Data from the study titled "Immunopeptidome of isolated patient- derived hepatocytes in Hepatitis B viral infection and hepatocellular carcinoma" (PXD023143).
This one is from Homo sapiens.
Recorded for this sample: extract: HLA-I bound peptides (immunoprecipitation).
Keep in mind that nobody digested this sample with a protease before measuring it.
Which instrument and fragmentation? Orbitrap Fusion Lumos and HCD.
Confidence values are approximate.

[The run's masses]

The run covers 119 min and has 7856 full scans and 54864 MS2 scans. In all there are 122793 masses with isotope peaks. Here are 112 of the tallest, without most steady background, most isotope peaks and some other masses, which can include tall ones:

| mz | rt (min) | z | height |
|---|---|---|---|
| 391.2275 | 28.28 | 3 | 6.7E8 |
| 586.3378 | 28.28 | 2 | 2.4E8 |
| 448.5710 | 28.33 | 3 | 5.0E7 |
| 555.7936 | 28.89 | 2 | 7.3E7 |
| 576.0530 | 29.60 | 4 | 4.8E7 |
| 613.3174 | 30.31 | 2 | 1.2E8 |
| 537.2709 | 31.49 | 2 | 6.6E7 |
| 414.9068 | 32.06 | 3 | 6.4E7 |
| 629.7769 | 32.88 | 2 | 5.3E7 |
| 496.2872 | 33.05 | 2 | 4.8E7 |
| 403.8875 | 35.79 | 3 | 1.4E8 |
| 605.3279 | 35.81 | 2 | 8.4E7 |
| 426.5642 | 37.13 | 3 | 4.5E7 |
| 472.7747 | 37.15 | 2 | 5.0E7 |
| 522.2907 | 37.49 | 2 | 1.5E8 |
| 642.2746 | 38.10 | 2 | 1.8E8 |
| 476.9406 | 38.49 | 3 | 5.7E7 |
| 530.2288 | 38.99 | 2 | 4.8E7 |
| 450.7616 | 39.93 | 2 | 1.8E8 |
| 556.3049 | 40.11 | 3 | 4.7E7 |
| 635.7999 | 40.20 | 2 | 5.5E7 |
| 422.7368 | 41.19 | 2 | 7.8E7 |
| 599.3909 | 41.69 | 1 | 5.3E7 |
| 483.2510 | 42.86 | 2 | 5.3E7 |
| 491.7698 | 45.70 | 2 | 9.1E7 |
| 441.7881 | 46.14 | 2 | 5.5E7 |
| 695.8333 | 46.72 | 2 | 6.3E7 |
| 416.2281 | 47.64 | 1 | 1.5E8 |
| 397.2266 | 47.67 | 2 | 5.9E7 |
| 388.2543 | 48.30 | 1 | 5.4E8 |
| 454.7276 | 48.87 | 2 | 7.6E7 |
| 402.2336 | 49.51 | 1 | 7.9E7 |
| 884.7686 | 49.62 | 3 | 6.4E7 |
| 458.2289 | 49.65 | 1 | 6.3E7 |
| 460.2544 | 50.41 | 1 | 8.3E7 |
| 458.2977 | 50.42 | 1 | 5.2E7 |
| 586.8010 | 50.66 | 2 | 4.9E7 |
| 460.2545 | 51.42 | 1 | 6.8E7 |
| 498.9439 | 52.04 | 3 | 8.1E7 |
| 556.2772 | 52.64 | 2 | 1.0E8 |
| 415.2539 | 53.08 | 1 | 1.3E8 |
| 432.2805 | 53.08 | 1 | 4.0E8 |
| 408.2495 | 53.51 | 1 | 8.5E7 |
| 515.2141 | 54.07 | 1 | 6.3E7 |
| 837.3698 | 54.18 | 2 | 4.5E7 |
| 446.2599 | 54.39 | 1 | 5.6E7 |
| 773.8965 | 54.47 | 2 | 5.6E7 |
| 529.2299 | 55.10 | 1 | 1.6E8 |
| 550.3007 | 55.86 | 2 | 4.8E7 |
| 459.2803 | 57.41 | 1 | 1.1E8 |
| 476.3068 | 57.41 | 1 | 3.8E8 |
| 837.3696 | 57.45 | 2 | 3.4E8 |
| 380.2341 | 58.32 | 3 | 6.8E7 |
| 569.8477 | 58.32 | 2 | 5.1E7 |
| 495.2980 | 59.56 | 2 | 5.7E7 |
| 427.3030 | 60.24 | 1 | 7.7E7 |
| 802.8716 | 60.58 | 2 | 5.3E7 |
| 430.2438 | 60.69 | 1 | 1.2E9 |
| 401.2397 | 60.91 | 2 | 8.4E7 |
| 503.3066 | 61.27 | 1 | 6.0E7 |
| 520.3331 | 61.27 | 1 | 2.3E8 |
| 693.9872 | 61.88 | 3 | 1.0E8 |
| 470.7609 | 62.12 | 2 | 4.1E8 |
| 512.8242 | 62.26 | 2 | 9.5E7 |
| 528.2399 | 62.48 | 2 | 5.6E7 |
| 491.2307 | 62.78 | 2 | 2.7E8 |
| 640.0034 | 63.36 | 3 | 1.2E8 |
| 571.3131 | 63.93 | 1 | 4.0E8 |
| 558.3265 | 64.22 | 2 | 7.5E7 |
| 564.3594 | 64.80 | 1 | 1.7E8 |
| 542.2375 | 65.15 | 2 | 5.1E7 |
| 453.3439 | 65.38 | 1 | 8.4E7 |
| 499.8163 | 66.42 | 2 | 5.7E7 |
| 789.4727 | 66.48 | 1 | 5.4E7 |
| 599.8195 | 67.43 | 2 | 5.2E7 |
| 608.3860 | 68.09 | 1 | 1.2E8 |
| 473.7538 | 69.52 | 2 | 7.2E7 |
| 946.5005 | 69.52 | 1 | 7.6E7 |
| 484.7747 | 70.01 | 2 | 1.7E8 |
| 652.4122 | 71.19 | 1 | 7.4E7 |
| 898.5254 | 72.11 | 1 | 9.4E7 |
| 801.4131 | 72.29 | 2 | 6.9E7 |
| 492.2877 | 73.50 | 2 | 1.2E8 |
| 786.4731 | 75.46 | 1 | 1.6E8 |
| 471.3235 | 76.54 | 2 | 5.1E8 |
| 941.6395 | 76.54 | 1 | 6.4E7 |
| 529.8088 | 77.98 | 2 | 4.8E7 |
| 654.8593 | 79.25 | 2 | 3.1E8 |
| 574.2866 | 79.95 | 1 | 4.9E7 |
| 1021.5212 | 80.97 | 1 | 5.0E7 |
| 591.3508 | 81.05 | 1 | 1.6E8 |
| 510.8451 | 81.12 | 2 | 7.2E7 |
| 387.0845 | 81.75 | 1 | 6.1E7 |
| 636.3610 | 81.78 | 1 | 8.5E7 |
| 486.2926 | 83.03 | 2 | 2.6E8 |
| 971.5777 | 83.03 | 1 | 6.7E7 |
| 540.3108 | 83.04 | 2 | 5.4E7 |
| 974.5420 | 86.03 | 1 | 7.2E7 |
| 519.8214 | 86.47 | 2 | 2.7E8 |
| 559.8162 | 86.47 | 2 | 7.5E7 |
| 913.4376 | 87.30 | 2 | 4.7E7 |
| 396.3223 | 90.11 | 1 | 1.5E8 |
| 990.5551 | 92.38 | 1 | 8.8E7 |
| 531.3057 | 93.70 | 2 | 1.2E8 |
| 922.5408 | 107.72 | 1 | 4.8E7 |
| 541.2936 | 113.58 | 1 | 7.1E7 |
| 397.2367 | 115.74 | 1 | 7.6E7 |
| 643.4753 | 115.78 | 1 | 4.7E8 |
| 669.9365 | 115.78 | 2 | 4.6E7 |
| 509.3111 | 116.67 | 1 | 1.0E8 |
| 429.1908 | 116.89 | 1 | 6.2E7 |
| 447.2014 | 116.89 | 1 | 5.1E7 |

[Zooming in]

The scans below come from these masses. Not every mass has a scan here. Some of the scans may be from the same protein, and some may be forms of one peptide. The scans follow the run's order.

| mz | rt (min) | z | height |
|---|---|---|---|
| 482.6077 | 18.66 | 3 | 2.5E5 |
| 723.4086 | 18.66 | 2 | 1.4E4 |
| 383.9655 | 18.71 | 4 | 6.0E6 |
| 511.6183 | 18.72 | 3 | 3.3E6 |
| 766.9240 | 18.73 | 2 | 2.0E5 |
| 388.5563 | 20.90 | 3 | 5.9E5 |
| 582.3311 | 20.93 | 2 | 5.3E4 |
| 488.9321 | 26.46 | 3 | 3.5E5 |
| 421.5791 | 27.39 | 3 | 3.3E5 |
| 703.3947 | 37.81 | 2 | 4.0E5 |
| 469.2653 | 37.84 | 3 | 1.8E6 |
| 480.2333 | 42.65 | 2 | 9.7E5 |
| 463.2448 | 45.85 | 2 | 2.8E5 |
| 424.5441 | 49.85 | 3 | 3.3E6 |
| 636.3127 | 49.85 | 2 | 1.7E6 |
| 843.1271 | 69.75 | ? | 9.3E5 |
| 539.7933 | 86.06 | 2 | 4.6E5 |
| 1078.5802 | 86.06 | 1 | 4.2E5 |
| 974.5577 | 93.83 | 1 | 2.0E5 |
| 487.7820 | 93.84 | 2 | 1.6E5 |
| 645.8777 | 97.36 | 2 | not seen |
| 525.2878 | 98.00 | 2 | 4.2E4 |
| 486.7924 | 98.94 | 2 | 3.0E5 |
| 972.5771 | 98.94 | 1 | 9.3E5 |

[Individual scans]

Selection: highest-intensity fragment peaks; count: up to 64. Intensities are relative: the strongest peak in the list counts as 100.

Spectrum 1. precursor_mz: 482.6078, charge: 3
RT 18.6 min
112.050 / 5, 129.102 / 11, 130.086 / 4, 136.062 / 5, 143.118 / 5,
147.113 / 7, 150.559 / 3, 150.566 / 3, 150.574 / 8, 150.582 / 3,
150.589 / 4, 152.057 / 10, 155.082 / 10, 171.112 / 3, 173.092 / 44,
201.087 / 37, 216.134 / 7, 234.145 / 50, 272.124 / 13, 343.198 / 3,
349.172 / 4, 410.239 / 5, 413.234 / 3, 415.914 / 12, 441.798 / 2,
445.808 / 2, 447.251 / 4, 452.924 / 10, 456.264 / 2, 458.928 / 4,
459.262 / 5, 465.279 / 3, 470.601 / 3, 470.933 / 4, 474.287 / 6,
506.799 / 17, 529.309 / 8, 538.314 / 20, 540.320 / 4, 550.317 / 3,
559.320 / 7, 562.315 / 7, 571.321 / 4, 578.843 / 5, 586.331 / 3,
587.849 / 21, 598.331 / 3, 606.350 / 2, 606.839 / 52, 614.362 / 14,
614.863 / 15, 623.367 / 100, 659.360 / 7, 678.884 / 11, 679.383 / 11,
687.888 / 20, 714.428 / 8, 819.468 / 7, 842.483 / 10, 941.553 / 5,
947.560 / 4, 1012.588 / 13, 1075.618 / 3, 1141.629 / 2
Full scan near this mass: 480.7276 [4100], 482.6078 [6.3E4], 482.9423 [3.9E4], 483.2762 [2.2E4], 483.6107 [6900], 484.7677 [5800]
Possible identities:
  AEAVQKSRKVDSK | 99%
Source protein: Carbamoyl-phosphate synthase [ammonia], mitochondrial (CPS1, P31327)
Fragment assignments:
112.050 / 5 (?), 129.102 / 11 (y1-H2O+), 130.086 / 4 (y1-NH3+), 136.062 / 5 (?), 143.118 / 5 (internal-AV-CO),
147.113 / 7 (y1+), 150.559 / 3 (?), 150.566 / 3 (?), 150.574 / 8 (?), 150.582 / 3 (?),
150.589 / 4 (?), 152.057 / 10 (?), 155.082 / 10 (?), 171.112 / 3 (internal-AV), 173.092 / 44 (a2+),
201.087 / 37 (b2+), 216.134 / 7 (y2-H2O+), 234.145 / 50 (y2+), 272.124 / 13 (b3+), 343.198 / 3 (internal-KVD),
349.172 / 4 (y3+), 410.239 / 5 (y7++), 413.234 / 3 (?), 415.914 / 12 (y11+++), 441.798 / 2 (?),
445.808 / 2 (?), 447.251 / 4 (?), 452.924 / 10 (?), 456.264 / 2 (?), 458.928 / 4 (y12+++),
459.262 / 5 (y12+++ M+1), 465.279 / 3 (y8-H2O++), 470.601 / 3 (?), 470.933 / 4 (?), 474.287 / 6 (y8++),
506.799 / 17 (?), 529.309 / 8 (y9-H2O++), 538.314 / 20 (y9++), 540.320 / 4 (b10-H2O++), 550.317 / 3 (?),
559.320 / 7 (?), 562.315 / 7 (?), 571.321 / 4 (?), 578.843 / 5 (y10-H2O++), 586.331 / 3 (?),
587.849 / 21 (y10++), 598.331 / 3 (b11-NH3++), 606.350 / 2 (?), 606.839 / 52 (b11++), 614.362 / 14 (y11-H2O++),
614.863 / 15 (y11-H2O++ M+1), 623.367 / 100 (y11++), 659.360 / 7 (?), 678.884 / 11 (y12-H2O++), 679.383 / 11 (y12-H2O++ M+1),
687.888 / 20 (y12++), 714.428 / 8 (y6-H2O+), 819.468 / 7 (y7+), 842.483 / 10 (?), 941.553 / 5 (?),
947.560 / 4 (y8+), 1012.588 / 13 (?), 1075.618 / 3 (y9+), 1141.629 / 2 (?)

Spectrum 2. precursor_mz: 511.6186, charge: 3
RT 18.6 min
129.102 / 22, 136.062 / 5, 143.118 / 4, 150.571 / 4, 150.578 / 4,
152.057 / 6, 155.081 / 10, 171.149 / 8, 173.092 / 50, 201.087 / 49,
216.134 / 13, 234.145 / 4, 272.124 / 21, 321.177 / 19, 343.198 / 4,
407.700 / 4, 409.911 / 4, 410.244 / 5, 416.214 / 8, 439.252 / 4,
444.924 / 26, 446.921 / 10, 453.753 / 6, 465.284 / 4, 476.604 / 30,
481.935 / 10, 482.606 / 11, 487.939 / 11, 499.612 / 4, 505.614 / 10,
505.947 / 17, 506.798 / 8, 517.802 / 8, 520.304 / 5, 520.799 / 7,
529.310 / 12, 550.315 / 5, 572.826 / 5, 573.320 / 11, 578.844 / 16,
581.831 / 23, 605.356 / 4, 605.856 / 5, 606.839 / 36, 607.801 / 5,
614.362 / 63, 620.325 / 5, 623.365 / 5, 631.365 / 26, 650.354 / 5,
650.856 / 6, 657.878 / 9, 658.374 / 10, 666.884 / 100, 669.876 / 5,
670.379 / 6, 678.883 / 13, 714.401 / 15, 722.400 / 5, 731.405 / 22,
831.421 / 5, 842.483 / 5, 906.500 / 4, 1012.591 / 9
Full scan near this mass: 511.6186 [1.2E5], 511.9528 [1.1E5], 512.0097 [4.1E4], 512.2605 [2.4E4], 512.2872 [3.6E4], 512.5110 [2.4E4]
Against scan 1, the neutral mass is about 87.03 Da heavier. Shared peaks include that scan's b2+, b3+ and b11++. Shifted by that mass, divided by the ion's charge: scan 1's y1+ to 234.145 (y2+ here), y2+ to 321.177 (y3+ here), y7+ to 906.500 (y8+ here), y7++ to 453.753 (y8++ here), y8++ to 517.802 (y9++ here).
Possible identities:
  AEAVQKSRKVDSKS | 99%
Source protein: Carbamoyl-phosphate synthase [ammonia], mitochondrial (CPS1, P31327)
Fragment assignments:
129.102 / 22 (?), 136.062 / 5 (?), 143.118 / 4 (?), 150.571 / 4 (?), 150.578 / 4 (?),
152.057 / 6 (?), 155.081 / 10 (?), 171.149 / 8 (?), 173.092 / 50 (a2+), 201.087 / 49 (b2+),
216.134 / 13 (y2-H2O+), 234.145 / 4 (y2+), 272.124 / 21 (b3+), 321.177 / 19 (y3+), 343.198 / 4 (internal-KVD),
407.700 / 4 (?), 409.911 / 4 (?), 410.244 / 5 (?), 416.214 / 8 (?), 439.252 / 4 (?),
444.924 / 26 (y12+++), 446.921 / 10 (?), 453.753 / 6 (y8++), 465.284 / 4 (?), 476.604 / 30 (?),
481.935 / 10 (?), 482.606 / 11 (?), 487.939 / 11 (y13+++), 499.612 / 4 (?), 505.614 / 10 (prec-H2O+++),
505.947 / 17 (prec-NH3+++), 506.798 / 8 (?), 517.802 / 8 (y9++), 520.304 / 5 (?), 520.799 / 7 (?),
529.310 / 12 (?), 550.315 / 5 (?), 572.826 / 5 (y10-H2O++), 573.320 / 11 (y10-NH3++), 578.844 / 16 (?),
581.831 / 23 (y10++), 605.356 / 4 (?), 605.856 / 5 (?), 606.839 / 36 (b11++), 607.801 / 5 (?),
614.362 / 63 (?), 620.325 / 5 (?), 623.365 / 5 (?), 631.365 / 26 (y11++), 650.354 / 5 (b12++),
650.856 / 6 (b12++ M+1), 657.878 / 9 (y12-H2O++), 658.374 / 10 (y12-NH3++), 666.884 / 100 (y12++), 669.876 / 5 (?),
670.379 / 6 (?), 678.883 / 13 (?), 714.401 / 15 (b13++), 722.400 / 5 (y13-H2O++), 731.405 / 22 (y13++),
831.421 / 5 (?), 842.483 / 5 (?), 906.500 / 4 (y8+), 1012.591 / 9 (?)

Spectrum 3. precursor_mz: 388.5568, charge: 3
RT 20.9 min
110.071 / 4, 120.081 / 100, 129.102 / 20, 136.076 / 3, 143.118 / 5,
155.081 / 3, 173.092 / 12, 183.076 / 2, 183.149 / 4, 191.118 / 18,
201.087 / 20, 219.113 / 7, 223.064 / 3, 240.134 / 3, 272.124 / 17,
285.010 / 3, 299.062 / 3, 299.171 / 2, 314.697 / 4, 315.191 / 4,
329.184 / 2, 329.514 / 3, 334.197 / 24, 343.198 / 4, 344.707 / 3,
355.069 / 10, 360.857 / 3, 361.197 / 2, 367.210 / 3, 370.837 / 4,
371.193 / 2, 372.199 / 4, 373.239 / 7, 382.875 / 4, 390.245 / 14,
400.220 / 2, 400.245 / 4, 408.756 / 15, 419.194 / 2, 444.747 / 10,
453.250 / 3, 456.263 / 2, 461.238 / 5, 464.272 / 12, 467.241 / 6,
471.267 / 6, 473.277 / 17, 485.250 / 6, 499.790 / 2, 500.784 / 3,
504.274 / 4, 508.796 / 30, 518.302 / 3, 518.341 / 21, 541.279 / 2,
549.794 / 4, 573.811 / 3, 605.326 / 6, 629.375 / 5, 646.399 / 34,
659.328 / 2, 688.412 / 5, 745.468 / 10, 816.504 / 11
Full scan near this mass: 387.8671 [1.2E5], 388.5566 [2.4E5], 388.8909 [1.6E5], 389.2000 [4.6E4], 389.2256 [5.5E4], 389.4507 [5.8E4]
Possible identities:
  FAEAVQKSRK | 99%
Source protein: Carbamoyl-phosphate synthase [ammonia], mitochondrial (CPS1, P31327)
Fragment assignments:
110.071 / 4 (?), 120.081 / 100 (immonium F), 129.102 / 20 (y1-H2O+), 136.076 / 3 (?), 143.118 / 5 (?),
155.081 / 3 (?), 173.092 / 12 (internal-AE-CO), 183.076 / 2 (internal-AE-H2O), 183.149 / 4 (?), 191.118 / 18 (a2+),
201.087 / 20 (internal-AE), 219.113 / 7 (b2+), 223.064 / 3 (?), 240.134 / 3 (?), 272.124 / 17 (internal-AEA),
285.010 / 3 (?), 299.062 / 3 (?), 299.171 / 2 (internal-AVQ), 314.697 / 4 (y5-H2O++), 315.191 / 4 (y5-NH3++),
329.184 / 2 (?), 329.514 / 3 (?), 334.197 / 24 (?), 343.198 / 4 (?), 344.707 / 3 (?),
355.069 / 10 (?), 360.857 / 3 (?), 361.197 / 2 (?), 367.210 / 3 (?), 370.837 / 4 (?),
371.193 / 2 (internal-AEAV), 372.199 / 4 (?), 373.239 / 7 (y6++), 382.875 / 4 (?), 390.245 / 14 (y3+),
400.220 / 2 (?), 400.245 / 4 (y7-NH3++), 408.756 / 15 (y7++), 419.194 / 2 (b4+), 444.747 / 10 (?),
453.250 / 3 (?), 456.263 / 2 (?), 461.238 / 5 (?), 464.272 / 12 (y8-H2O++), 467.241 / 6 (?),
471.267 / 6 (?), 473.277 / 17 (y8++), 485.250 / 6 (?), 499.790 / 2 (y9-H2O++), 500.784 / 3 (?),
504.274 / 4 (?), 508.796 / 30 (y9++), 518.302 / 3 (?), 518.341 / 21 (y4+), 541.279 / 2 (?),
549.794 / 4 (?), 573.811 / 3 (?), 605.326 / 6 (?), 629.375 / 5 (y5-NH3+), 646.399 / 34 (y5+),
659.328 / 2 (?), 688.412 / 5 (?), 745.468 / 10 (y6+), 816.504 / 11 (y7+)

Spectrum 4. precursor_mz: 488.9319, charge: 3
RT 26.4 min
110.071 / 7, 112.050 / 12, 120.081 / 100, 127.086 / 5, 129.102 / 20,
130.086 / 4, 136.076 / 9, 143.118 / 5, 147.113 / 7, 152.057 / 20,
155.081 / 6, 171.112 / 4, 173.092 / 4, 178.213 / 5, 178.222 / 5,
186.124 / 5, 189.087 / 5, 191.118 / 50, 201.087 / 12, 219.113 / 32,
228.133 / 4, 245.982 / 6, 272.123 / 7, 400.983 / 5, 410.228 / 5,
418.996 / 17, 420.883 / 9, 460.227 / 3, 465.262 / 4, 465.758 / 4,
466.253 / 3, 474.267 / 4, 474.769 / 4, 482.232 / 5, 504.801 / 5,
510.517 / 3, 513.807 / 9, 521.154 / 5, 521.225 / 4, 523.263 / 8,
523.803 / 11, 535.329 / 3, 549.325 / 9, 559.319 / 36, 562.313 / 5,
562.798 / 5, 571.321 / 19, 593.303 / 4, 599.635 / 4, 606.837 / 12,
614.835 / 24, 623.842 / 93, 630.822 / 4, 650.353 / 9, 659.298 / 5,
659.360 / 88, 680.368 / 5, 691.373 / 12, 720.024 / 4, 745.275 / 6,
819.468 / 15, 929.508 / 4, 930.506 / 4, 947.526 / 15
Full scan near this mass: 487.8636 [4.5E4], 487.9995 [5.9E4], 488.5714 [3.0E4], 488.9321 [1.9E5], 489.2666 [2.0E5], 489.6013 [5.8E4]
Compared with scan 3, the neutral mass is about 301.13 Da heavier. The peaks in common include scan 3's b2+. Moved by the same mass, divided by the ion's charge: that scan's y3+ to 691.373 (y6+ here), y4+ to 819.468 (y7+ here), y5+ to 947.526 (y8+ here), y6++ to 523.803 (y9++ here), y7++ to 559.319 (y10++ here).
Possible identities:
  FAEAVQKSRKVDS | 99%
Source protein: Carbamoyl-phosphate synthase [ammonia], mitochondrial (CPS1, P31327)
Fragment assignments:
110.071 / 7 (?), 112.050 / 12 (?), 120.081 / 100 (immonium F), 127.086 / 5 (?), 129.102 / 20 (?),
130.086 / 4 (?), 136.076 / 9 (?), 143.118 / 5 (internal-AV-CO), 147.113 / 7 (?), 152.057 / 20 (?),
155.081 / 6 (?), 171.112 / 4 (internal-AV), 173.092 / 4 (internal-AE-CO), 178.213 / 5 (?), 178.222 / 5 (?),
186.124 / 5 (?), 189.087 / 5 (?), 191.118 / 50 (a2+), 201.087 / 12 (internal-AE), 219.113 / 32 (b2+),
228.133 / 4 (internal-VQ), 245.982 / 6 (?), 272.123 / 7 (internal-AEA), 400.983 / 5 (?), 410.228 / 5 (?),
418.996 / 17 (?), 420.883 / 9 (?), 460.227 / 3 (?), 465.262 / 4 (y8-H2O++), 465.758 / 4 (y8-NH3++),
466.253 / 3 (?), 474.267 / 4 (y8++), 474.769 / 4 (y8++ M+1), 482.232 / 5 (?), 504.801 / 5 (?),
510.517 / 3 (?), 513.807 / 9 (?), 521.154 / 5 (?), 521.225 / 4 (?), 523.263 / 8 (?),
523.803 / 11 (y9++), 535.329 / 3 (?), 549.325 / 9 (?), 559.319 / 36 (y10++), 562.313 / 5 (?),
562.798 / 5 (?), 571.321 / 19 (?), 593.303 / 4 (?), 599.635 / 4 (?), 606.837 / 12 (?),
614.835 / 24 (y11-H2O++), 623.842 / 93 (y11++), 630.822 / 4 (?), 650.353 / 9 (y12-H2O++), 659.298 / 5 (?),
659.360 / 88 (y12++), 680.368 / 5 (b12++), 691.373 / 12 (y6+), 720.024 / 4 (?), 745.275 / 6 (?),
819.468 / 15 (y7+), 929.508 / 4 (y8-H2O+), 930.506 / 4 (y8-NH3+), 947.526 / 15 (y8+)

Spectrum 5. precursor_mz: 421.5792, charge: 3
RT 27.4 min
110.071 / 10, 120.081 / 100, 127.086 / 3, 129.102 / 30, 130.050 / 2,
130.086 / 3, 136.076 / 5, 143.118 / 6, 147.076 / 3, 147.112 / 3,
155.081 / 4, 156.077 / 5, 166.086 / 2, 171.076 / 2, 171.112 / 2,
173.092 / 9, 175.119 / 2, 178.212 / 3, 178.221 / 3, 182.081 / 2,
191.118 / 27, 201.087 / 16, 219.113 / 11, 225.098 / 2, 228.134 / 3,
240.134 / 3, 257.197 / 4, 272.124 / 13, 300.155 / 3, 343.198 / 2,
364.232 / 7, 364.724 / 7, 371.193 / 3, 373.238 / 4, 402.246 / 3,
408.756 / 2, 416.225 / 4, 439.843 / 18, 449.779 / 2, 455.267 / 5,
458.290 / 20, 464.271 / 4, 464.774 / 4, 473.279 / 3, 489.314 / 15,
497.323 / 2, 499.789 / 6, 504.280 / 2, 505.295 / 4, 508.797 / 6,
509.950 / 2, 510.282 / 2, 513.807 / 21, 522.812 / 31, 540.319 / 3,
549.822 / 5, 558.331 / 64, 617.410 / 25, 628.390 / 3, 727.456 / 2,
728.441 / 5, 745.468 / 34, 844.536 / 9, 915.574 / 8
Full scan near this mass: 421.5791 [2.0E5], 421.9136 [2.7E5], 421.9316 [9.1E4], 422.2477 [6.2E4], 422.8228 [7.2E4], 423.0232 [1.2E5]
Against scan 3, the neutral mass is about 99.07 Da heavier. Recurring here: that scan's b2+. Shifted by that mass: scan 3's y3+ to 489.314 (y4+ here), y4+ to 617.410 (y5+ here), y5+ to 745.468 (y6+ here), y6+ to 844.536 (y7+ here), y7+ to 915.574 (y8+ here).
Possible identities:
  FAEAVQKSRKV | 99%
Source protein: Carbamoyl-phosphate synthase [ammonia], mitochondrial (CPS1, P31327)
Fragment assignments:
110.071 / 10 (?), 120.081 / 100 (immonium F), 127.086 / 3 (?), 129.102 / 30 (?), 130.050 / 2 (?),
130.086 / 3 (?), 136.076 / 5 (?), 143.118 / 6 (internal-AV-CO), 147.076 / 3 (?), 147.112 / 3 (?),
155.081 / 4 (?), 156.077 / 5 (?), 166.086 / 2 (?), 171.076 / 2 (?), 171.112 / 2 (internal-AV),
173.092 / 9 (internal-AE-CO), 175.119 / 2 (?), 178.212 / 3 (?), 178.221 / 3 (?), 182.081 / 2 (?),
191.118 / 27 (a2+), 201.087 / 16 (internal-AE), 219.113 / 11 (b2+), 225.098 / 2 (?), 228.134 / 3 (internal-VQ),
240.134 / 3 (?), 257.197 / 4 (?), 272.124 / 13 (internal-AEA), 300.155 / 3 (internal-EAV), 343.198 / 2 (?),
364.232 / 7 (y6-H2O++), 364.724 / 7 (y6-NH3++), 371.193 / 3 (internal-AEAV), 373.238 / 4 (y6++), 402.246 / 3 (?),
408.756 / 2 (?), 416.225 / 4 (?), 439.843 / 18 (?), 449.779 / 2 (y8-NH3++), 455.267 / 5 (?),
458.290 / 20 (y8++), 464.271 / 4 (?), 464.774 / 4 (?), 473.279 / 3 (?), 489.314 / 15 (y4+),
497.323 / 2 (?), 499.789 / 6 (?), 504.280 / 2 (?), 505.295 / 4 (?), 508.797 / 6 (?),
509.950 / 2 (?), 510.282 / 2 (?), 513.807 / 21 (y9-H2O++), 522.812 / 31 (y9++), 540.319 / 3 (?),
549.822 / 5 (y10-NH3++), 558.331 / 64 (y10++), 617.410 / 25 (y5+), 628.390 / 3 (?), 727.456 / 2 (y6-H2O+),
728.441 / 5 (y6-NH3+), 745.468 / 34 (y6+), 844.536 / 9 (y7+), 915.574 / 8 (y8+)

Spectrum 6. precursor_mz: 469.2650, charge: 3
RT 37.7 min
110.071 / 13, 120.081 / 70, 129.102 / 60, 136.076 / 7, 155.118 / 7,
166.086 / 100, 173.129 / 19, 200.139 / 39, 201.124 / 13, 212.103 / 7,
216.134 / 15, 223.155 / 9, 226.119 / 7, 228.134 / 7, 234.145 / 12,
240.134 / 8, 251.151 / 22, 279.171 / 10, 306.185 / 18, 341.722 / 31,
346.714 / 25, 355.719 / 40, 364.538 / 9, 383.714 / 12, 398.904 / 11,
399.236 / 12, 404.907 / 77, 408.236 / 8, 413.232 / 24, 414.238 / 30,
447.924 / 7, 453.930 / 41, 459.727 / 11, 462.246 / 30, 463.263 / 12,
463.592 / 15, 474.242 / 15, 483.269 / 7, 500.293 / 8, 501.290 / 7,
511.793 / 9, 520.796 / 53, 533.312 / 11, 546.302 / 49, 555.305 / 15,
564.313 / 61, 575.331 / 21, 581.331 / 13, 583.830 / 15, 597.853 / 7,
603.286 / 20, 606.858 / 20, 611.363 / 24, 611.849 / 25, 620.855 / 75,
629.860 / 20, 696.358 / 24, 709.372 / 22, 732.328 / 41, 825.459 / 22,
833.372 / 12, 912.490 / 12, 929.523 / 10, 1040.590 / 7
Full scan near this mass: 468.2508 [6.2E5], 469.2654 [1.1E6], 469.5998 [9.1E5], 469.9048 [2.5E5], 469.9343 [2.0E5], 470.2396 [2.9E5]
Possible identities:
  (-17.03)-QKSRKVDSKSLF | 99%
Source protein: Carbamoyl-phosphate synthase [ammonia], mitochondrial (CPS1, P31327)
Fragment assignments:
110.071 / 13 (?), 120.081 / 70 (immonium F), 129.102 / 60 (?), 136.076 / 7 (?), 155.118 / 7 (?),
166.086 / 100 (y1+), 173.129 / 19 (internal-SL-CO), 200.139 / 39 (?), 201.124 / 13 (internal-SL), 212.103 / 7 (?),
216.134 / 15 (internal-KS), 223.155 / 9 (?), 226.119 / 7 (?), 228.134 / 7 (?), 234.145 / 12 (?),
240.134 / 8 (b2+), 251.151 / 22 (?), 279.171 / 10 (y2+), 306.185 / 18 (b5++), 341.722 / 31 (?),
346.714 / 25 (b6-H2O++), 355.719 / 40 (b6++), 364.538 / 9 (?), 383.714 / 12 (?), 398.904 / 11 (?),
399.236 / 12 (?), 404.907 / 77 (?), 408.236 / 8 (?), 413.232 / 24 (b7++), 414.238 / 30 (?),
447.924 / 7 (?), 453.930 / 41 (?), 459.727 / 11 (?), 462.246 / 30 (?), 463.263 / 12 (prec-H2O+++),
463.592 / 15 (prec-NH3+++), 474.242 / 15 (?), 483.269 / 7 (b4+), 500.293 / 8 (?), 501.290 / 7 (?),
511.793 / 9 (b9-H2O++), 520.796 / 53 (b9++), 533.312 / 11 (?), 546.302 / 49 (?), 555.305 / 15 (b10-H2O++),
564.313 / 61 (b10++), 575.331 / 21 (?), 581.331 / 13 (y5+), 583.830 / 15 (y10++), 597.853 / 7 (?),
603.286 / 20 (?), 606.858 / 20 (?), 611.363 / 24 (b5+), 611.849 / 25 (b11-H2O++), 620.855 / 75 (b11++),
629.860 / 20 (?), 696.358 / 24 (y6+), 709.372 / 22 (?), 732.328 / 41 (?), 825.459 / 22 (b7+),
833.372 / 12 (?), 912.490 / 12 (b8+), 929.523 / 10 (?), 1040.590 / 7 (b9+)

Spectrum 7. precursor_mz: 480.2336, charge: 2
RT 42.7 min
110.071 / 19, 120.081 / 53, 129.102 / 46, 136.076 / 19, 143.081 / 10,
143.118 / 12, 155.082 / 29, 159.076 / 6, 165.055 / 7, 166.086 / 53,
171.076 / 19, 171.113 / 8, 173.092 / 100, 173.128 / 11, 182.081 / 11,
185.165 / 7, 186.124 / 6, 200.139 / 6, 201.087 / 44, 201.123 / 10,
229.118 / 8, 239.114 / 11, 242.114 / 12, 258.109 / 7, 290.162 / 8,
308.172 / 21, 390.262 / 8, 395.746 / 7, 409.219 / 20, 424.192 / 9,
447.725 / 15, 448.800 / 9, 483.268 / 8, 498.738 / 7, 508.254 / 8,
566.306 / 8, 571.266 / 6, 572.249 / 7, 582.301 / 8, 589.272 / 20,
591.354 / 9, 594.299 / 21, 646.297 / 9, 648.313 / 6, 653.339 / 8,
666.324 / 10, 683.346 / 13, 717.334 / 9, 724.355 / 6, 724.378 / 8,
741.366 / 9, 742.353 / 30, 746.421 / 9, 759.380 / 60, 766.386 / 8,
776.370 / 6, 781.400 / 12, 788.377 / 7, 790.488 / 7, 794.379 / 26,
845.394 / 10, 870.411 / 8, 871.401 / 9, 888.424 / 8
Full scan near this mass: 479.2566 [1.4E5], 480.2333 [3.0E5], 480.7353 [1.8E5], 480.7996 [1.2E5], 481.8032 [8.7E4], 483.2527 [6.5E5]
Possible identities:
  AEGIHTGQF | 99%
Source protein: Large ribosomal subunit protein uL2 (RPL8, P62917)
Fragment assignments:
110.071 / 19 (immonium H), 120.081 / 53 (immonium F), 129.102 / 46 (?), 136.076 / 19 (?), 143.081 / 10 (?),
143.118 / 12 (internal-GI-CO), 155.082 / 29 (?), 159.076 / 6 (internal-TG), 165.055 / 7 (?), 166.086 / 53 (y1+),
171.076 / 19 (?), 171.113 / 8 (internal-GI), 173.092 / 100 (a2+), 173.128 / 11 (?), 182.081 / 11 (?),
185.165 / 7 (?), 186.124 / 6 (?), 200.139 / 6 (?), 201.087 / 44 (b2+), 201.123 / 10 (?),
229.118 / 8 (?), 239.114 / 11 (internal-HT), 242.114 / 12 (?), 258.109 / 7 (b3+), 290.162 / 8 (?),
308.172 / 21 (internal-GIH), 390.262 / 8 (?), 395.746 / 7 (?), 409.219 / 20 (internal-GIHT), 424.192 / 9 (internal-HTGQ),
447.725 / 15 (?), 448.800 / 9 (?), 483.268 / 8 (?), 498.738 / 7 (?), 508.254 / 8 (b5+),
566.306 / 8 (?), 571.266 / 6 (y5-H2O+), 572.249 / 7 (y5-NH3+), 582.301 / 8 (?), 589.272 / 20 (y5+),
591.354 / 9 (?), 594.299 / 21 (?), 646.297 / 9 (?), 648.313 / 6 (b7-H2O+), 653.339 / 8 (?),
666.324 / 10 (b7+), 683.346 / 13 (?), 717.334 / 9 (?), 724.355 / 6 (?), 724.378 / 8 (?),
741.366 / 9 (y7-H2O+), 742.353 / 30 (y7-NH3+), 746.421 / 9 (?), 759.380 / 60 (y7+), 766.386 / 8 (a8+),
776.370 / 6 (b8-H2O+), 781.400 / 12 (?), 788.377 / 7 (?), 790.488 / 7 (?), 794.379 / 26 (b8+),
845.394 / 10 (?), 870.411 / 8 (y8-H2O+), 871.401 / 9 (y8-NH3+), 888.424 / 8 (y8+)

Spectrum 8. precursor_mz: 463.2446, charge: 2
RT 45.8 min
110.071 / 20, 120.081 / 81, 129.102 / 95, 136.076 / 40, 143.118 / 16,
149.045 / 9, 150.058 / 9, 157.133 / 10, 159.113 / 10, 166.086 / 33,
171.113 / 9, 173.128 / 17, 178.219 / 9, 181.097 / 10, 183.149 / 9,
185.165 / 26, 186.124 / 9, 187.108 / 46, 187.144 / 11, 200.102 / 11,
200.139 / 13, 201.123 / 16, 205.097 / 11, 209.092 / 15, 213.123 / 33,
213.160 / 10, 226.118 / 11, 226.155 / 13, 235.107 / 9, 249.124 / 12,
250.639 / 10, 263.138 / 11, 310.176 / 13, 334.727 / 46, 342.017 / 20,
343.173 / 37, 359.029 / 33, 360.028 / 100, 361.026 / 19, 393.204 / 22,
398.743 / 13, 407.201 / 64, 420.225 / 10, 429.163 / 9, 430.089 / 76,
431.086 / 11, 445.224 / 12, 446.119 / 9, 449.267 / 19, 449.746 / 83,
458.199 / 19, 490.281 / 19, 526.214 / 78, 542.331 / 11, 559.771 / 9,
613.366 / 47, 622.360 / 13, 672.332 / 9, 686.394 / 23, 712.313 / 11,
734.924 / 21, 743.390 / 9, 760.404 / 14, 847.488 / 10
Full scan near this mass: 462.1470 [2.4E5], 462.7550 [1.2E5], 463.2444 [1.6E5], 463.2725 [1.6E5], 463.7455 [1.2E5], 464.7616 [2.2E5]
Possible identities:
  KTVVGGAM(+15.99)F | 90%
Source protein: Cytochrome c oxidase subunit 4 isoform 1, mitochondrial (COX4I1, P13073)
Fragment assignments:
110.071 / 20 (?), 120.081 / 81 (immonium F), 129.102 / 95 (?), 136.076 / 40 (?), 143.118 / 16 (?),
149.045 / 9 (?), 150.058 / 9 (?), 157.133 / 10 (?), 159.113 / 10 (?), 166.086 / 33 (y1+),
171.113 / 9 (?), 173.128 / 17 (?), 178.219 / 9 (?), 181.097 / 10 (?), 183.149 / 9 (?),
185.165 / 26 (?), 186.124 / 9 (?), 187.108 / 46 (?), 187.144 / 11 (?), 200.102 / 11 (?),
200.139 / 13 (?), 201.123 / 16 (?), 205.097 / 11 (?), 209.092 / 15 (?), 213.123 / 33 (b2-NH3+),
213.160 / 10 (?), 226.118 / 11 (?), 226.155 / 13 (?), 235.107 / 9 (?), 249.124 / 12 (y2-CH4SO+),
250.639 / 10 (?), 263.138 / 11 (?), 310.176 / 13 (?), 334.727 / 46 (?), 342.017 / 20 (?),
343.173 / 37 (?), 359.029 / 33 (?), 360.028 / 100 (?), 361.026 / 19 (?), 393.204 / 22 (?),
398.743 / 13 (?), 407.201 / 64 (?), 420.225 / 10 (?), 429.163 / 9 (?), 430.089 / 76 (?),
431.086 / 11 (?), 445.224 / 12 (?), 446.119 / 9 (?), 449.267 / 19 (?), 449.746 / 83 (?),
458.199 / 19 (?), 490.281 / 19 (?), 526.214 / 78 (?), 542.331 / 11 (b6+), 559.771 / 9 (?),
613.366 / 47 (b7+), 622.360 / 13 (?), 672.332 / 9 (?), 686.394 / 23 (?), 712.313 / 11 (?),
734.924 / 21 (?), 743.390 / 9 (b8-NH3+), 760.404 / 14 (b8+), 847.488 / 10 (?)

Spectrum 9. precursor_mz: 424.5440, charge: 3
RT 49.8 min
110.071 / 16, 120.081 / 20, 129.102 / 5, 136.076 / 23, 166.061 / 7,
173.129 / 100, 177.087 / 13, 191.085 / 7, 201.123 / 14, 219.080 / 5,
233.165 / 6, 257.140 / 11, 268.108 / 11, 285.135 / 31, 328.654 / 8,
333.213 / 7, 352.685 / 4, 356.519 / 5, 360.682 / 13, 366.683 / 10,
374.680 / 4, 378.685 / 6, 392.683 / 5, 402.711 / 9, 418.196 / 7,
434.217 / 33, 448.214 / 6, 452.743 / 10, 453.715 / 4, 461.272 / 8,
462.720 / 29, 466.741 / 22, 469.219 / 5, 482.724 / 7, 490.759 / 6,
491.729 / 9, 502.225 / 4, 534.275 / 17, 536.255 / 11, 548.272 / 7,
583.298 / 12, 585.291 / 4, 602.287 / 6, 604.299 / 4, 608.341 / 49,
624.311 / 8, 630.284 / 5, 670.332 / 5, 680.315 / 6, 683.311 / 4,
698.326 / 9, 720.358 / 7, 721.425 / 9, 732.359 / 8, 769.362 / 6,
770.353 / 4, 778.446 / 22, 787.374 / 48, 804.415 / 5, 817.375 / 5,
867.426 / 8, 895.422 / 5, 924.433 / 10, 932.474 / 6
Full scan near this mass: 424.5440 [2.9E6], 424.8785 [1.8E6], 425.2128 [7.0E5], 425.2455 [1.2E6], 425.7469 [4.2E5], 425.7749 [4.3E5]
Possible identities:
  SLFHYRQYSA | 99%
Source protein: Carbamoyl-phosphate synthase [ammonia], mitochondrial (CPS1, P31327)
Fragment assignments:
110.071 / 16 (immonium H), 120.081 / 20 (immonium F), 129.102 / 5 (?), 136.076 / 23 (immonium Y), 166.061 / 7 (?),
173.129 / 100 (a2+), 177.087 / 13 (y2+), 191.085 / 7 (?), 201.123 / 14 (b2+), 219.080 / 5 (?),
233.165 / 6 (?), 257.140 / 11 (internal-FH-CO), 268.108 / 11 (?), 285.135 / 31 (internal-FH), 328.654 / 8 (?),
333.213 / 7 (?), 352.685 / 4 (?), 356.519 / 5 (?), 360.682 / 13 (?), 366.683 / 10 (?),
374.680 / 4 (?), 378.685 / 6 (?), 392.683 / 5 (?), 402.711 / 9 (b6++), 418.196 / 7 (?),
434.217 / 33 (?), 448.214 / 6 (?), 452.743 / 10 (?), 453.715 / 4 (y7-H2O++), 461.272 / 8 (?),
462.720 / 29 (y7++), 466.741 / 22 (b7++), 469.219 / 5 (?), 482.724 / 7 (?), 490.759 / 6 (?),
491.729 / 9 (?), 502.225 / 4 (?), 534.275 / 17 (?), 536.255 / 11 (y8++), 548.272 / 7 (b8++),
583.298 / 12 (?), 585.291 / 4 (internal-HYRQ), 602.287 / 6 (?), 604.299 / 4 (internal-FHYR), 608.341 / 49 (?),
624.311 / 8 (y5+), 630.284 / 5 (?), 670.332 / 5 (?), 680.315 / 6 (?), 683.311 / 4 (?),
698.326 / 9 (?), 720.358 / 7 (?), 721.425 / 9 (?), 732.359 / 8 (?), 769.362 / 6 (y6-H2O+),
770.353 / 4 (y6-NH3+), 778.446 / 22 (?), 787.374 / 48 (y6+), 804.415 / 5 (b6+), 817.375 / 5 (?),
867.426 / 8 (?), 895.422 / 5 (?), 924.433 / 10 (y7+), 932.474 / 6 (b7+)

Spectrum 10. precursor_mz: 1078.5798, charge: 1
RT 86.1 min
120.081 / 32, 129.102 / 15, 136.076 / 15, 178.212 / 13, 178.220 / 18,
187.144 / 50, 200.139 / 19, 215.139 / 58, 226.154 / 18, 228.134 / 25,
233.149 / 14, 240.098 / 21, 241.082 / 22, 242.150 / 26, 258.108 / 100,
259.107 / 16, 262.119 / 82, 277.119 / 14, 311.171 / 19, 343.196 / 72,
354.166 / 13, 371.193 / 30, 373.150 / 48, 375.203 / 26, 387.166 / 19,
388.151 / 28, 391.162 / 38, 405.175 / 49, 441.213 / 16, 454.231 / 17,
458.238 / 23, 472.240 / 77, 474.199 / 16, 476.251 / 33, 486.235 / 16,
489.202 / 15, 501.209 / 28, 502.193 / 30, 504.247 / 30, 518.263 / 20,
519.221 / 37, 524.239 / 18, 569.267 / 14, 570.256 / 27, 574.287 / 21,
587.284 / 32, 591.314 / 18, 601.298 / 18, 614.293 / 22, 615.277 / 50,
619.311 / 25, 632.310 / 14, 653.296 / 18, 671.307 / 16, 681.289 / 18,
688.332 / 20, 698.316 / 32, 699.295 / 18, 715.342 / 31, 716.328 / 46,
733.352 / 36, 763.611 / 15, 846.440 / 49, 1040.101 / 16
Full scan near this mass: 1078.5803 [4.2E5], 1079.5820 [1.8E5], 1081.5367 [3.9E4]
Possible identities:
  TLQEFNITL | 99%
Source protein: DENN domain-containing protein 5A (DENND5A, Q6IQ26)
Fragment assignments:
120.081 / 32 (immonium F), 129.102 / 15 (?), 136.076 / 15 (?), 178.212 / 13 (?), 178.220 / 18 (?),
187.144 / 50 (a2+), 200.139 / 19 (?), 215.139 / 58 (b2+), 226.154 / 18 (?), 228.134 / 25 (?),
233.149 / 14 (y2+), 240.098 / 21 (?), 241.082 / 22 (?), 242.150 / 26 (?), 258.108 / 100 (?),
259.107 / 16 (?), 262.119 / 82 (?), 277.119 / 14 (?), 311.171 / 19 (?), 343.196 / 72 (b3+),
354.166 / 13 (?), 371.193 / 30 (internal-LQE), 373.150 / 48 (internal-EFN-H2O), 375.203 / 26 (internal-FNI), 387.166 / 19 (internal-QEF-H2O),
388.151 / 28 (?), 391.162 / 38 (internal-EFN), 405.175 / 49 (internal-QEF), 441.213 / 16 (?), 454.231 / 17 (b4-H2O+),
458.238 / 23 (?), 472.240 / 77 (b4+), 474.199 / 16 (?), 476.251 / 33 (internal-FNIT), 486.235 / 16 (?),
489.202 / 15 (?), 501.209 / 28 (?), 502.193 / 30 (?), 504.247 / 30 (internal-EFNI), 518.263 / 20 (internal-LQEF),
519.221 / 37 (internal-QEFN), 524.239 / 18 (?), 569.267 / 14 (?), 570.256 / 27 (?), 574.287 / 21 (?),
587.284 / 32 (?), 591.314 / 18 (a5+), 601.298 / 18 (b5-H2O+), 614.293 / 22 (?), 615.277 / 50 (?),
619.311 / 25 (b5+), 632.310 / 14 (?), 653.296 / 18 (?), 671.307 / 16 (?), 681.289 / 18 (?),
688.332 / 20 (?), 698.316 / 32 (?), 699.295 / 18 (?), 715.342 / 31 (b6-H2O+), 716.328 / 46 (b6-NH3+),
733.352 / 36 (b6+), 763.611 / 15 (?), 846.440 / 49 (b7+), 1040.101 / 16 (?)

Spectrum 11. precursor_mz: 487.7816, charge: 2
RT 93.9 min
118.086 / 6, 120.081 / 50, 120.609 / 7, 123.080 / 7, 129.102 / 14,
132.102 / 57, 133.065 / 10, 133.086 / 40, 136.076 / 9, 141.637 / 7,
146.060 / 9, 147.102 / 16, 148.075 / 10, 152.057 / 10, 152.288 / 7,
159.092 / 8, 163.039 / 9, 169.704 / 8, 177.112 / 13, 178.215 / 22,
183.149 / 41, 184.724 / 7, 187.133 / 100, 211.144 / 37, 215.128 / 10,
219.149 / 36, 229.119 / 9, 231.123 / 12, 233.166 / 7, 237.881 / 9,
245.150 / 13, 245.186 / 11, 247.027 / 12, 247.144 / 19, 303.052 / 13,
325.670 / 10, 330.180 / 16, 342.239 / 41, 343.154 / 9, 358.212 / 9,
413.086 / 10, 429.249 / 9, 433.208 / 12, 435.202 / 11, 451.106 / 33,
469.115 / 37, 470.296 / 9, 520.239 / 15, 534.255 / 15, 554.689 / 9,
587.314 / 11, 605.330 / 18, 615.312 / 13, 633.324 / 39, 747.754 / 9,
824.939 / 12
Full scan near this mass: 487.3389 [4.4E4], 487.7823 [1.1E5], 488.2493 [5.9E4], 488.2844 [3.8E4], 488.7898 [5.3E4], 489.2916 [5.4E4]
Possible identities:
  FVADSLPLL | 99%
Source protein: E3 ubiquitin-protein ligase TRIP12 (TRIP12, Q14669)
Fragment assignments:
118.086 / 6 (?), 120.081 / 50 (immonium F), 120.609 / 7 (?), 123.080 / 7 (?), 129.102 / 14 (?),
132.102 / 57 (y1+), 133.065 / 10 (?), 133.086 / 40 (?), 136.076 / 9 (?), 141.637 / 7 (?),
146.060 / 9 (?), 147.102 / 16 (?), 148.075 / 10 (?), 152.057 / 10 (?), 152.288 / 7 (?),
159.092 / 8 (?), 163.039 / 9 (?), 169.704 / 8 (?), 177.112 / 13 (?), 178.215 / 22 (?),
183.149 / 41 (?), 184.724 / 7 (?), 187.133 / 100 (?), 211.144 / 37 (?), 215.128 / 10 (?),
219.149 / 36 (a2+), 229.119 / 9 (?), 231.123 / 12 (?), 233.166 / 7 (?), 237.881 / 9 (?),
245.150 / 13 (?), 245.186 / 11 (y2+), 247.027 / 12 (?), 247.144 / 19 (b2+), 303.052 / 13 (?),
325.670 / 10 (?), 330.180 / 16 (?), 342.239 / 41 (y3+), 343.154 / 9 (?), 358.212 / 9 (?),
413.086 / 10 (?), 429.249 / 9 (?), 433.208 / 12 (b4+), 435.202 / 11 (?), 451.106 / 33 (?),
469.115 / 37 (?), 470.296 / 9 (?), 520.239 / 15 (b5+), 534.255 / 15 (?), 554.689 / 9 (?),
587.314 / 11 (?), 605.330 / 18 (a6+), 615.312 / 13 (b6-H2O+), 633.324 / 39 (b6+), 747.754 / 9 (?),
824.939 / 12 (?)

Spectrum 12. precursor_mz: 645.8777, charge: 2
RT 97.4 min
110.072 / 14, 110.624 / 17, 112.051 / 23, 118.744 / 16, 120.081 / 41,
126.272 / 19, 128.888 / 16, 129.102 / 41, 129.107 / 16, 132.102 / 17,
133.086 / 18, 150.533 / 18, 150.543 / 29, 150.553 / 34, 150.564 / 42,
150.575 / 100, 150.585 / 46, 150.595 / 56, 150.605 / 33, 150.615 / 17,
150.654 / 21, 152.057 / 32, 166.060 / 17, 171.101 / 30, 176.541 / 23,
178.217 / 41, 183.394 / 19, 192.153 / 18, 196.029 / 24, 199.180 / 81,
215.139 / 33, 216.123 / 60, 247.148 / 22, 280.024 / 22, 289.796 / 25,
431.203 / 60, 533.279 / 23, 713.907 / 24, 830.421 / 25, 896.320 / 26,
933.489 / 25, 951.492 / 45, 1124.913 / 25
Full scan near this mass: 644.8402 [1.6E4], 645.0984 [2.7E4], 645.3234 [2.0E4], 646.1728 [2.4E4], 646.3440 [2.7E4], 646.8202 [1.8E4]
Possible identities: no reliable match

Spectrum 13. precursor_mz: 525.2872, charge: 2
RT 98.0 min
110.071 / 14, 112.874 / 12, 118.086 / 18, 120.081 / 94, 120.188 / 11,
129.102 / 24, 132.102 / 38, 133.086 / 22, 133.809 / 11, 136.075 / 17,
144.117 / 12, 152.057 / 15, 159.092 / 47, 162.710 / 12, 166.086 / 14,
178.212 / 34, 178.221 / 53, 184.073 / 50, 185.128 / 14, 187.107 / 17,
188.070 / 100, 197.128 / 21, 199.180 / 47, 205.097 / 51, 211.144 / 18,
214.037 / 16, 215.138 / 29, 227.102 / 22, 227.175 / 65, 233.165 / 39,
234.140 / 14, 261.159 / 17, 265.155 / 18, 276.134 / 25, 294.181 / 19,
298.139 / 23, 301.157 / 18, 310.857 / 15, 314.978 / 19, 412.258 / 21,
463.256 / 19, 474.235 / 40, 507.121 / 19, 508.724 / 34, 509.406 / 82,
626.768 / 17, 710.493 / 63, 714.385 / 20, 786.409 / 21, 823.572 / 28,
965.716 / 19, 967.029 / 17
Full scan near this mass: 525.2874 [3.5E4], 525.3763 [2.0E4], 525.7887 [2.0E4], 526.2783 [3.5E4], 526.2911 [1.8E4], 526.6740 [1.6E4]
Possible identities:
  ITFTLPTAW | 95%
Source protein: Transmembrane protein 248 (TMEM248, Q9NWD8)
Fragment assignments:
110.071 / 14 (?), 112.874 / 12 (?), 118.086 / 18 (?), 120.081 / 94 (immonium F), 120.188 / 11 (?),
129.102 / 24 (?), 132.102 / 38 (?), 133.086 / 22 (?), 133.809 / 11 (?), 136.075 / 17 (?),
144.117 / 12 (?), 152.057 / 15 (?), 159.092 / 47 (immonium W), 162.710 / 12 (?), 166.086 / 14 (?),
178.212 / 34 (?), 178.221 / 53 (?), 184.073 / 50 (?), 185.128 / 14 (?), 187.107 / 17 (?),
188.070 / 100 (?), 197.128 / 21 (b2-H2O+), 199.180 / 47 (?), 205.097 / 51 (y1+), 211.144 / 18 (?),
214.037 / 16 (?), 215.138 / 29 (b2+), 227.102 / 22 (?), 227.175 / 65 (?), 233.165 / 39 (?),
234.140 / 14 (?), 261.159 / 17 (?), 265.155 / 18 (?), 276.134 / 25 (y2+), 294.181 / 19 (?),
298.139 / 23 (?), 301.157 / 18 (?), 310.857 / 15 (?), 314.978 / 19 (?), 412.258 / 21 (?),
463.256 / 19 (b4+), 474.235 / 40 (y4+), 507.121 / 19 (?), 508.724 / 34 (?), 509.406 / 82 (?),
626.768 / 17 (?), 710.493 / 63 (?), 714.385 / 20 (?), 786.409 / 21 (?), 823.572 / 28 (?),
965.716 / 19 (?), 967.029 / 17 (?)

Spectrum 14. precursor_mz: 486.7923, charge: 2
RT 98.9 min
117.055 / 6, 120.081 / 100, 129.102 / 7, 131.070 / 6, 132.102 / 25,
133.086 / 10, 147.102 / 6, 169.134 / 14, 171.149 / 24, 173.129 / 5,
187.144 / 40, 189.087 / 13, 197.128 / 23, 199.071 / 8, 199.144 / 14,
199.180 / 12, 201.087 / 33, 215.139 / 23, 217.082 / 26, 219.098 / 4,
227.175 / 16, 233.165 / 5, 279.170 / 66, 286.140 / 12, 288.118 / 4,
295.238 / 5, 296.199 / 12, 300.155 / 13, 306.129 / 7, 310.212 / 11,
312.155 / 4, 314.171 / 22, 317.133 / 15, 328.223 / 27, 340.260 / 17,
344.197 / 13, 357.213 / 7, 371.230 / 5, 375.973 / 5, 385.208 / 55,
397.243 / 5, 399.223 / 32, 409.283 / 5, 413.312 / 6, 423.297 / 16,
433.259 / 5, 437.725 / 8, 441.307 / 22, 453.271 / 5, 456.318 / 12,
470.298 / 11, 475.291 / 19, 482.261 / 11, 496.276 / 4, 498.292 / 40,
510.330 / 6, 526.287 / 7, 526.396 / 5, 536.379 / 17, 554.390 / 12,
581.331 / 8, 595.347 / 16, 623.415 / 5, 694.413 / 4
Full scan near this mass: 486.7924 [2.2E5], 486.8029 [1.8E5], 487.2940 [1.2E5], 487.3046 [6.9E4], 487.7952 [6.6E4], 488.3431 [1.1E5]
Possible identities:
  VVDAIPVFL | 99%
Source protein: E3 ubiquitin-protein ligase TRIP12 (TRIP12, Q14669)
Fragment assignments:
117.055 / 6 (?), 120.081 / 100 (immonium F), 129.102 / 7 (?), 131.070 / 6 (?), 132.102 / 25 (y1+),
133.086 / 10 (?), 147.102 / 6 (?), 169.134 / 14 (?), 171.149 / 24 (a2+), 173.129 / 5 (?),
187.144 / 40 (?), 189.087 / 13 (?), 197.128 / 23 (?), 199.071 / 8 (?), 199.144 / 14 (b2+),
199.180 / 12 (?), 201.087 / 33 (?), 215.139 / 23 (?), 217.082 / 26 (?), 219.098 / 4 (?),
227.175 / 16 (?), 233.165 / 5 (?), 279.170 / 66 (y2+), 286.140 / 12 (internal-VDA), 288.118 / 4 (?),
295.238 / 5 (?), 296.199 / 12 (?), 300.155 / 13 (internal-DAI), 306.129 / 7 (?), 310.212 / 11 (internal-IPV),
312.155 / 4 (?), 314.171 / 22 (b3+), 317.133 / 15 (?), 328.223 / 27 (?), 340.260 / 17 (?),
344.197 / 13 (internal-PVF), 357.213 / 7 (a4+), 371.230 / 5 (?), 375.973 / 5 (?), 385.208 / 55 (b4+),
397.243 / 5 (?), 399.223 / 32 (internal-VDAI), 409.283 / 5 (?), 413.312 / 6 (?), 423.297 / 16 (?),
433.259 / 5 (?), 437.725 / 8 (?), 441.307 / 22 (?), 453.271 / 5 (?), 456.318 / 12 (?),
470.298 / 11 (a5+), 475.291 / 19 (y4+), 482.261 / 11 (?), 496.276 / 4 (?), 498.292 / 40 (b5+),
510.330 / 6 (?), 526.287 / 7 (?), 526.396 / 5 (?), 536.379 / 17 (?), 554.390 / 12 (?),
581.331 / 8 (?), 595.347 / 16 (b6+), 623.415 / 5 (?), 694.413 / 4 (b7+)

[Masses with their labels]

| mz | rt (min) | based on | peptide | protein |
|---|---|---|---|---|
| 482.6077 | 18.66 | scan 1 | AEAVQKSRKVDSK | CPS1 |
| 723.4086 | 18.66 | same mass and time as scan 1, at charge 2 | AEAVQKSRKVDSK | CPS1 |
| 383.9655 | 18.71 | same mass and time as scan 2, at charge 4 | AEAVQKSRKVDSKS | CPS1 |
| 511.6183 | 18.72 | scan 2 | AEAVQKSRKVDSKS | CPS1 |
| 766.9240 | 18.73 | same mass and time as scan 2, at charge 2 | AEAVQKSRKVDSKS | CPS1 |
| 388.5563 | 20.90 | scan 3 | FAEAVQKSRK | CPS1 |
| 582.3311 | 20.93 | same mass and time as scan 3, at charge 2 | FAEAVQKSRK | CPS1 |
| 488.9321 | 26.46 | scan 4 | FAEAVQKSRKVDS | CPS1 |
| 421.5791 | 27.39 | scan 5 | FAEAVQKSRKV | CPS1 |
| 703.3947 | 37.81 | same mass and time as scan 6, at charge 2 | (-17.03)-QKSRKVDSKSLF | CPS1 |
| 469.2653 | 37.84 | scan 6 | (-17.03)-QKSRKVDSKSLF | CPS1 |
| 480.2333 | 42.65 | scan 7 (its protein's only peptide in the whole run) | AEGIHTGQF | RPL8 (rests on one peptide) |
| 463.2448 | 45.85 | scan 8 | KTVVGGAM(+15.99)F | COX4I1 |
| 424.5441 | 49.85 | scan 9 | SLFHYRQYSA | CPS1 |
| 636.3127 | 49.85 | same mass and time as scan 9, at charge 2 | SLFHYRQYSA | CPS1 |
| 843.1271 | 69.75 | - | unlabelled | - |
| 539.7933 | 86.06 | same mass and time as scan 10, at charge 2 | TLQEFNITL | DENND5A |
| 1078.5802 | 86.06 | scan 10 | TLQEFNITL | DENND5A |
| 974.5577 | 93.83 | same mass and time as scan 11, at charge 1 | FVADSLPLL | TRIP12 |
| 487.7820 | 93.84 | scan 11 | FVADSLPLL | TRIP12 |
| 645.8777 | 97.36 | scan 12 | unlabelled | - |
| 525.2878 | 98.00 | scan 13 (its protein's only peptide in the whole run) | ITFTLPTAW | TMEM248 (rests on one peptide) |
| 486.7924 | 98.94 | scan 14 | VVDAIPVFL | TRIP12 |
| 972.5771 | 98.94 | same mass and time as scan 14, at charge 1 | VVDAIPVFL | TRIP12 |

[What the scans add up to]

- Scans 1, 2, 3, 4, 5, 6 and 9: 7 peptides of Carbamoyl-phosphate synthase [ammonia], mitochondrial (CPS1, P31327). These scans cover residues 1473-1496 of its 1500 residues.
- Scans 11 and 14: 2 peptides of E3 ubiquitin-protein ligase TRIP12 (TRIP12, Q14669). These scans cover residues 519-527 and 599-607 of its 1992 residues.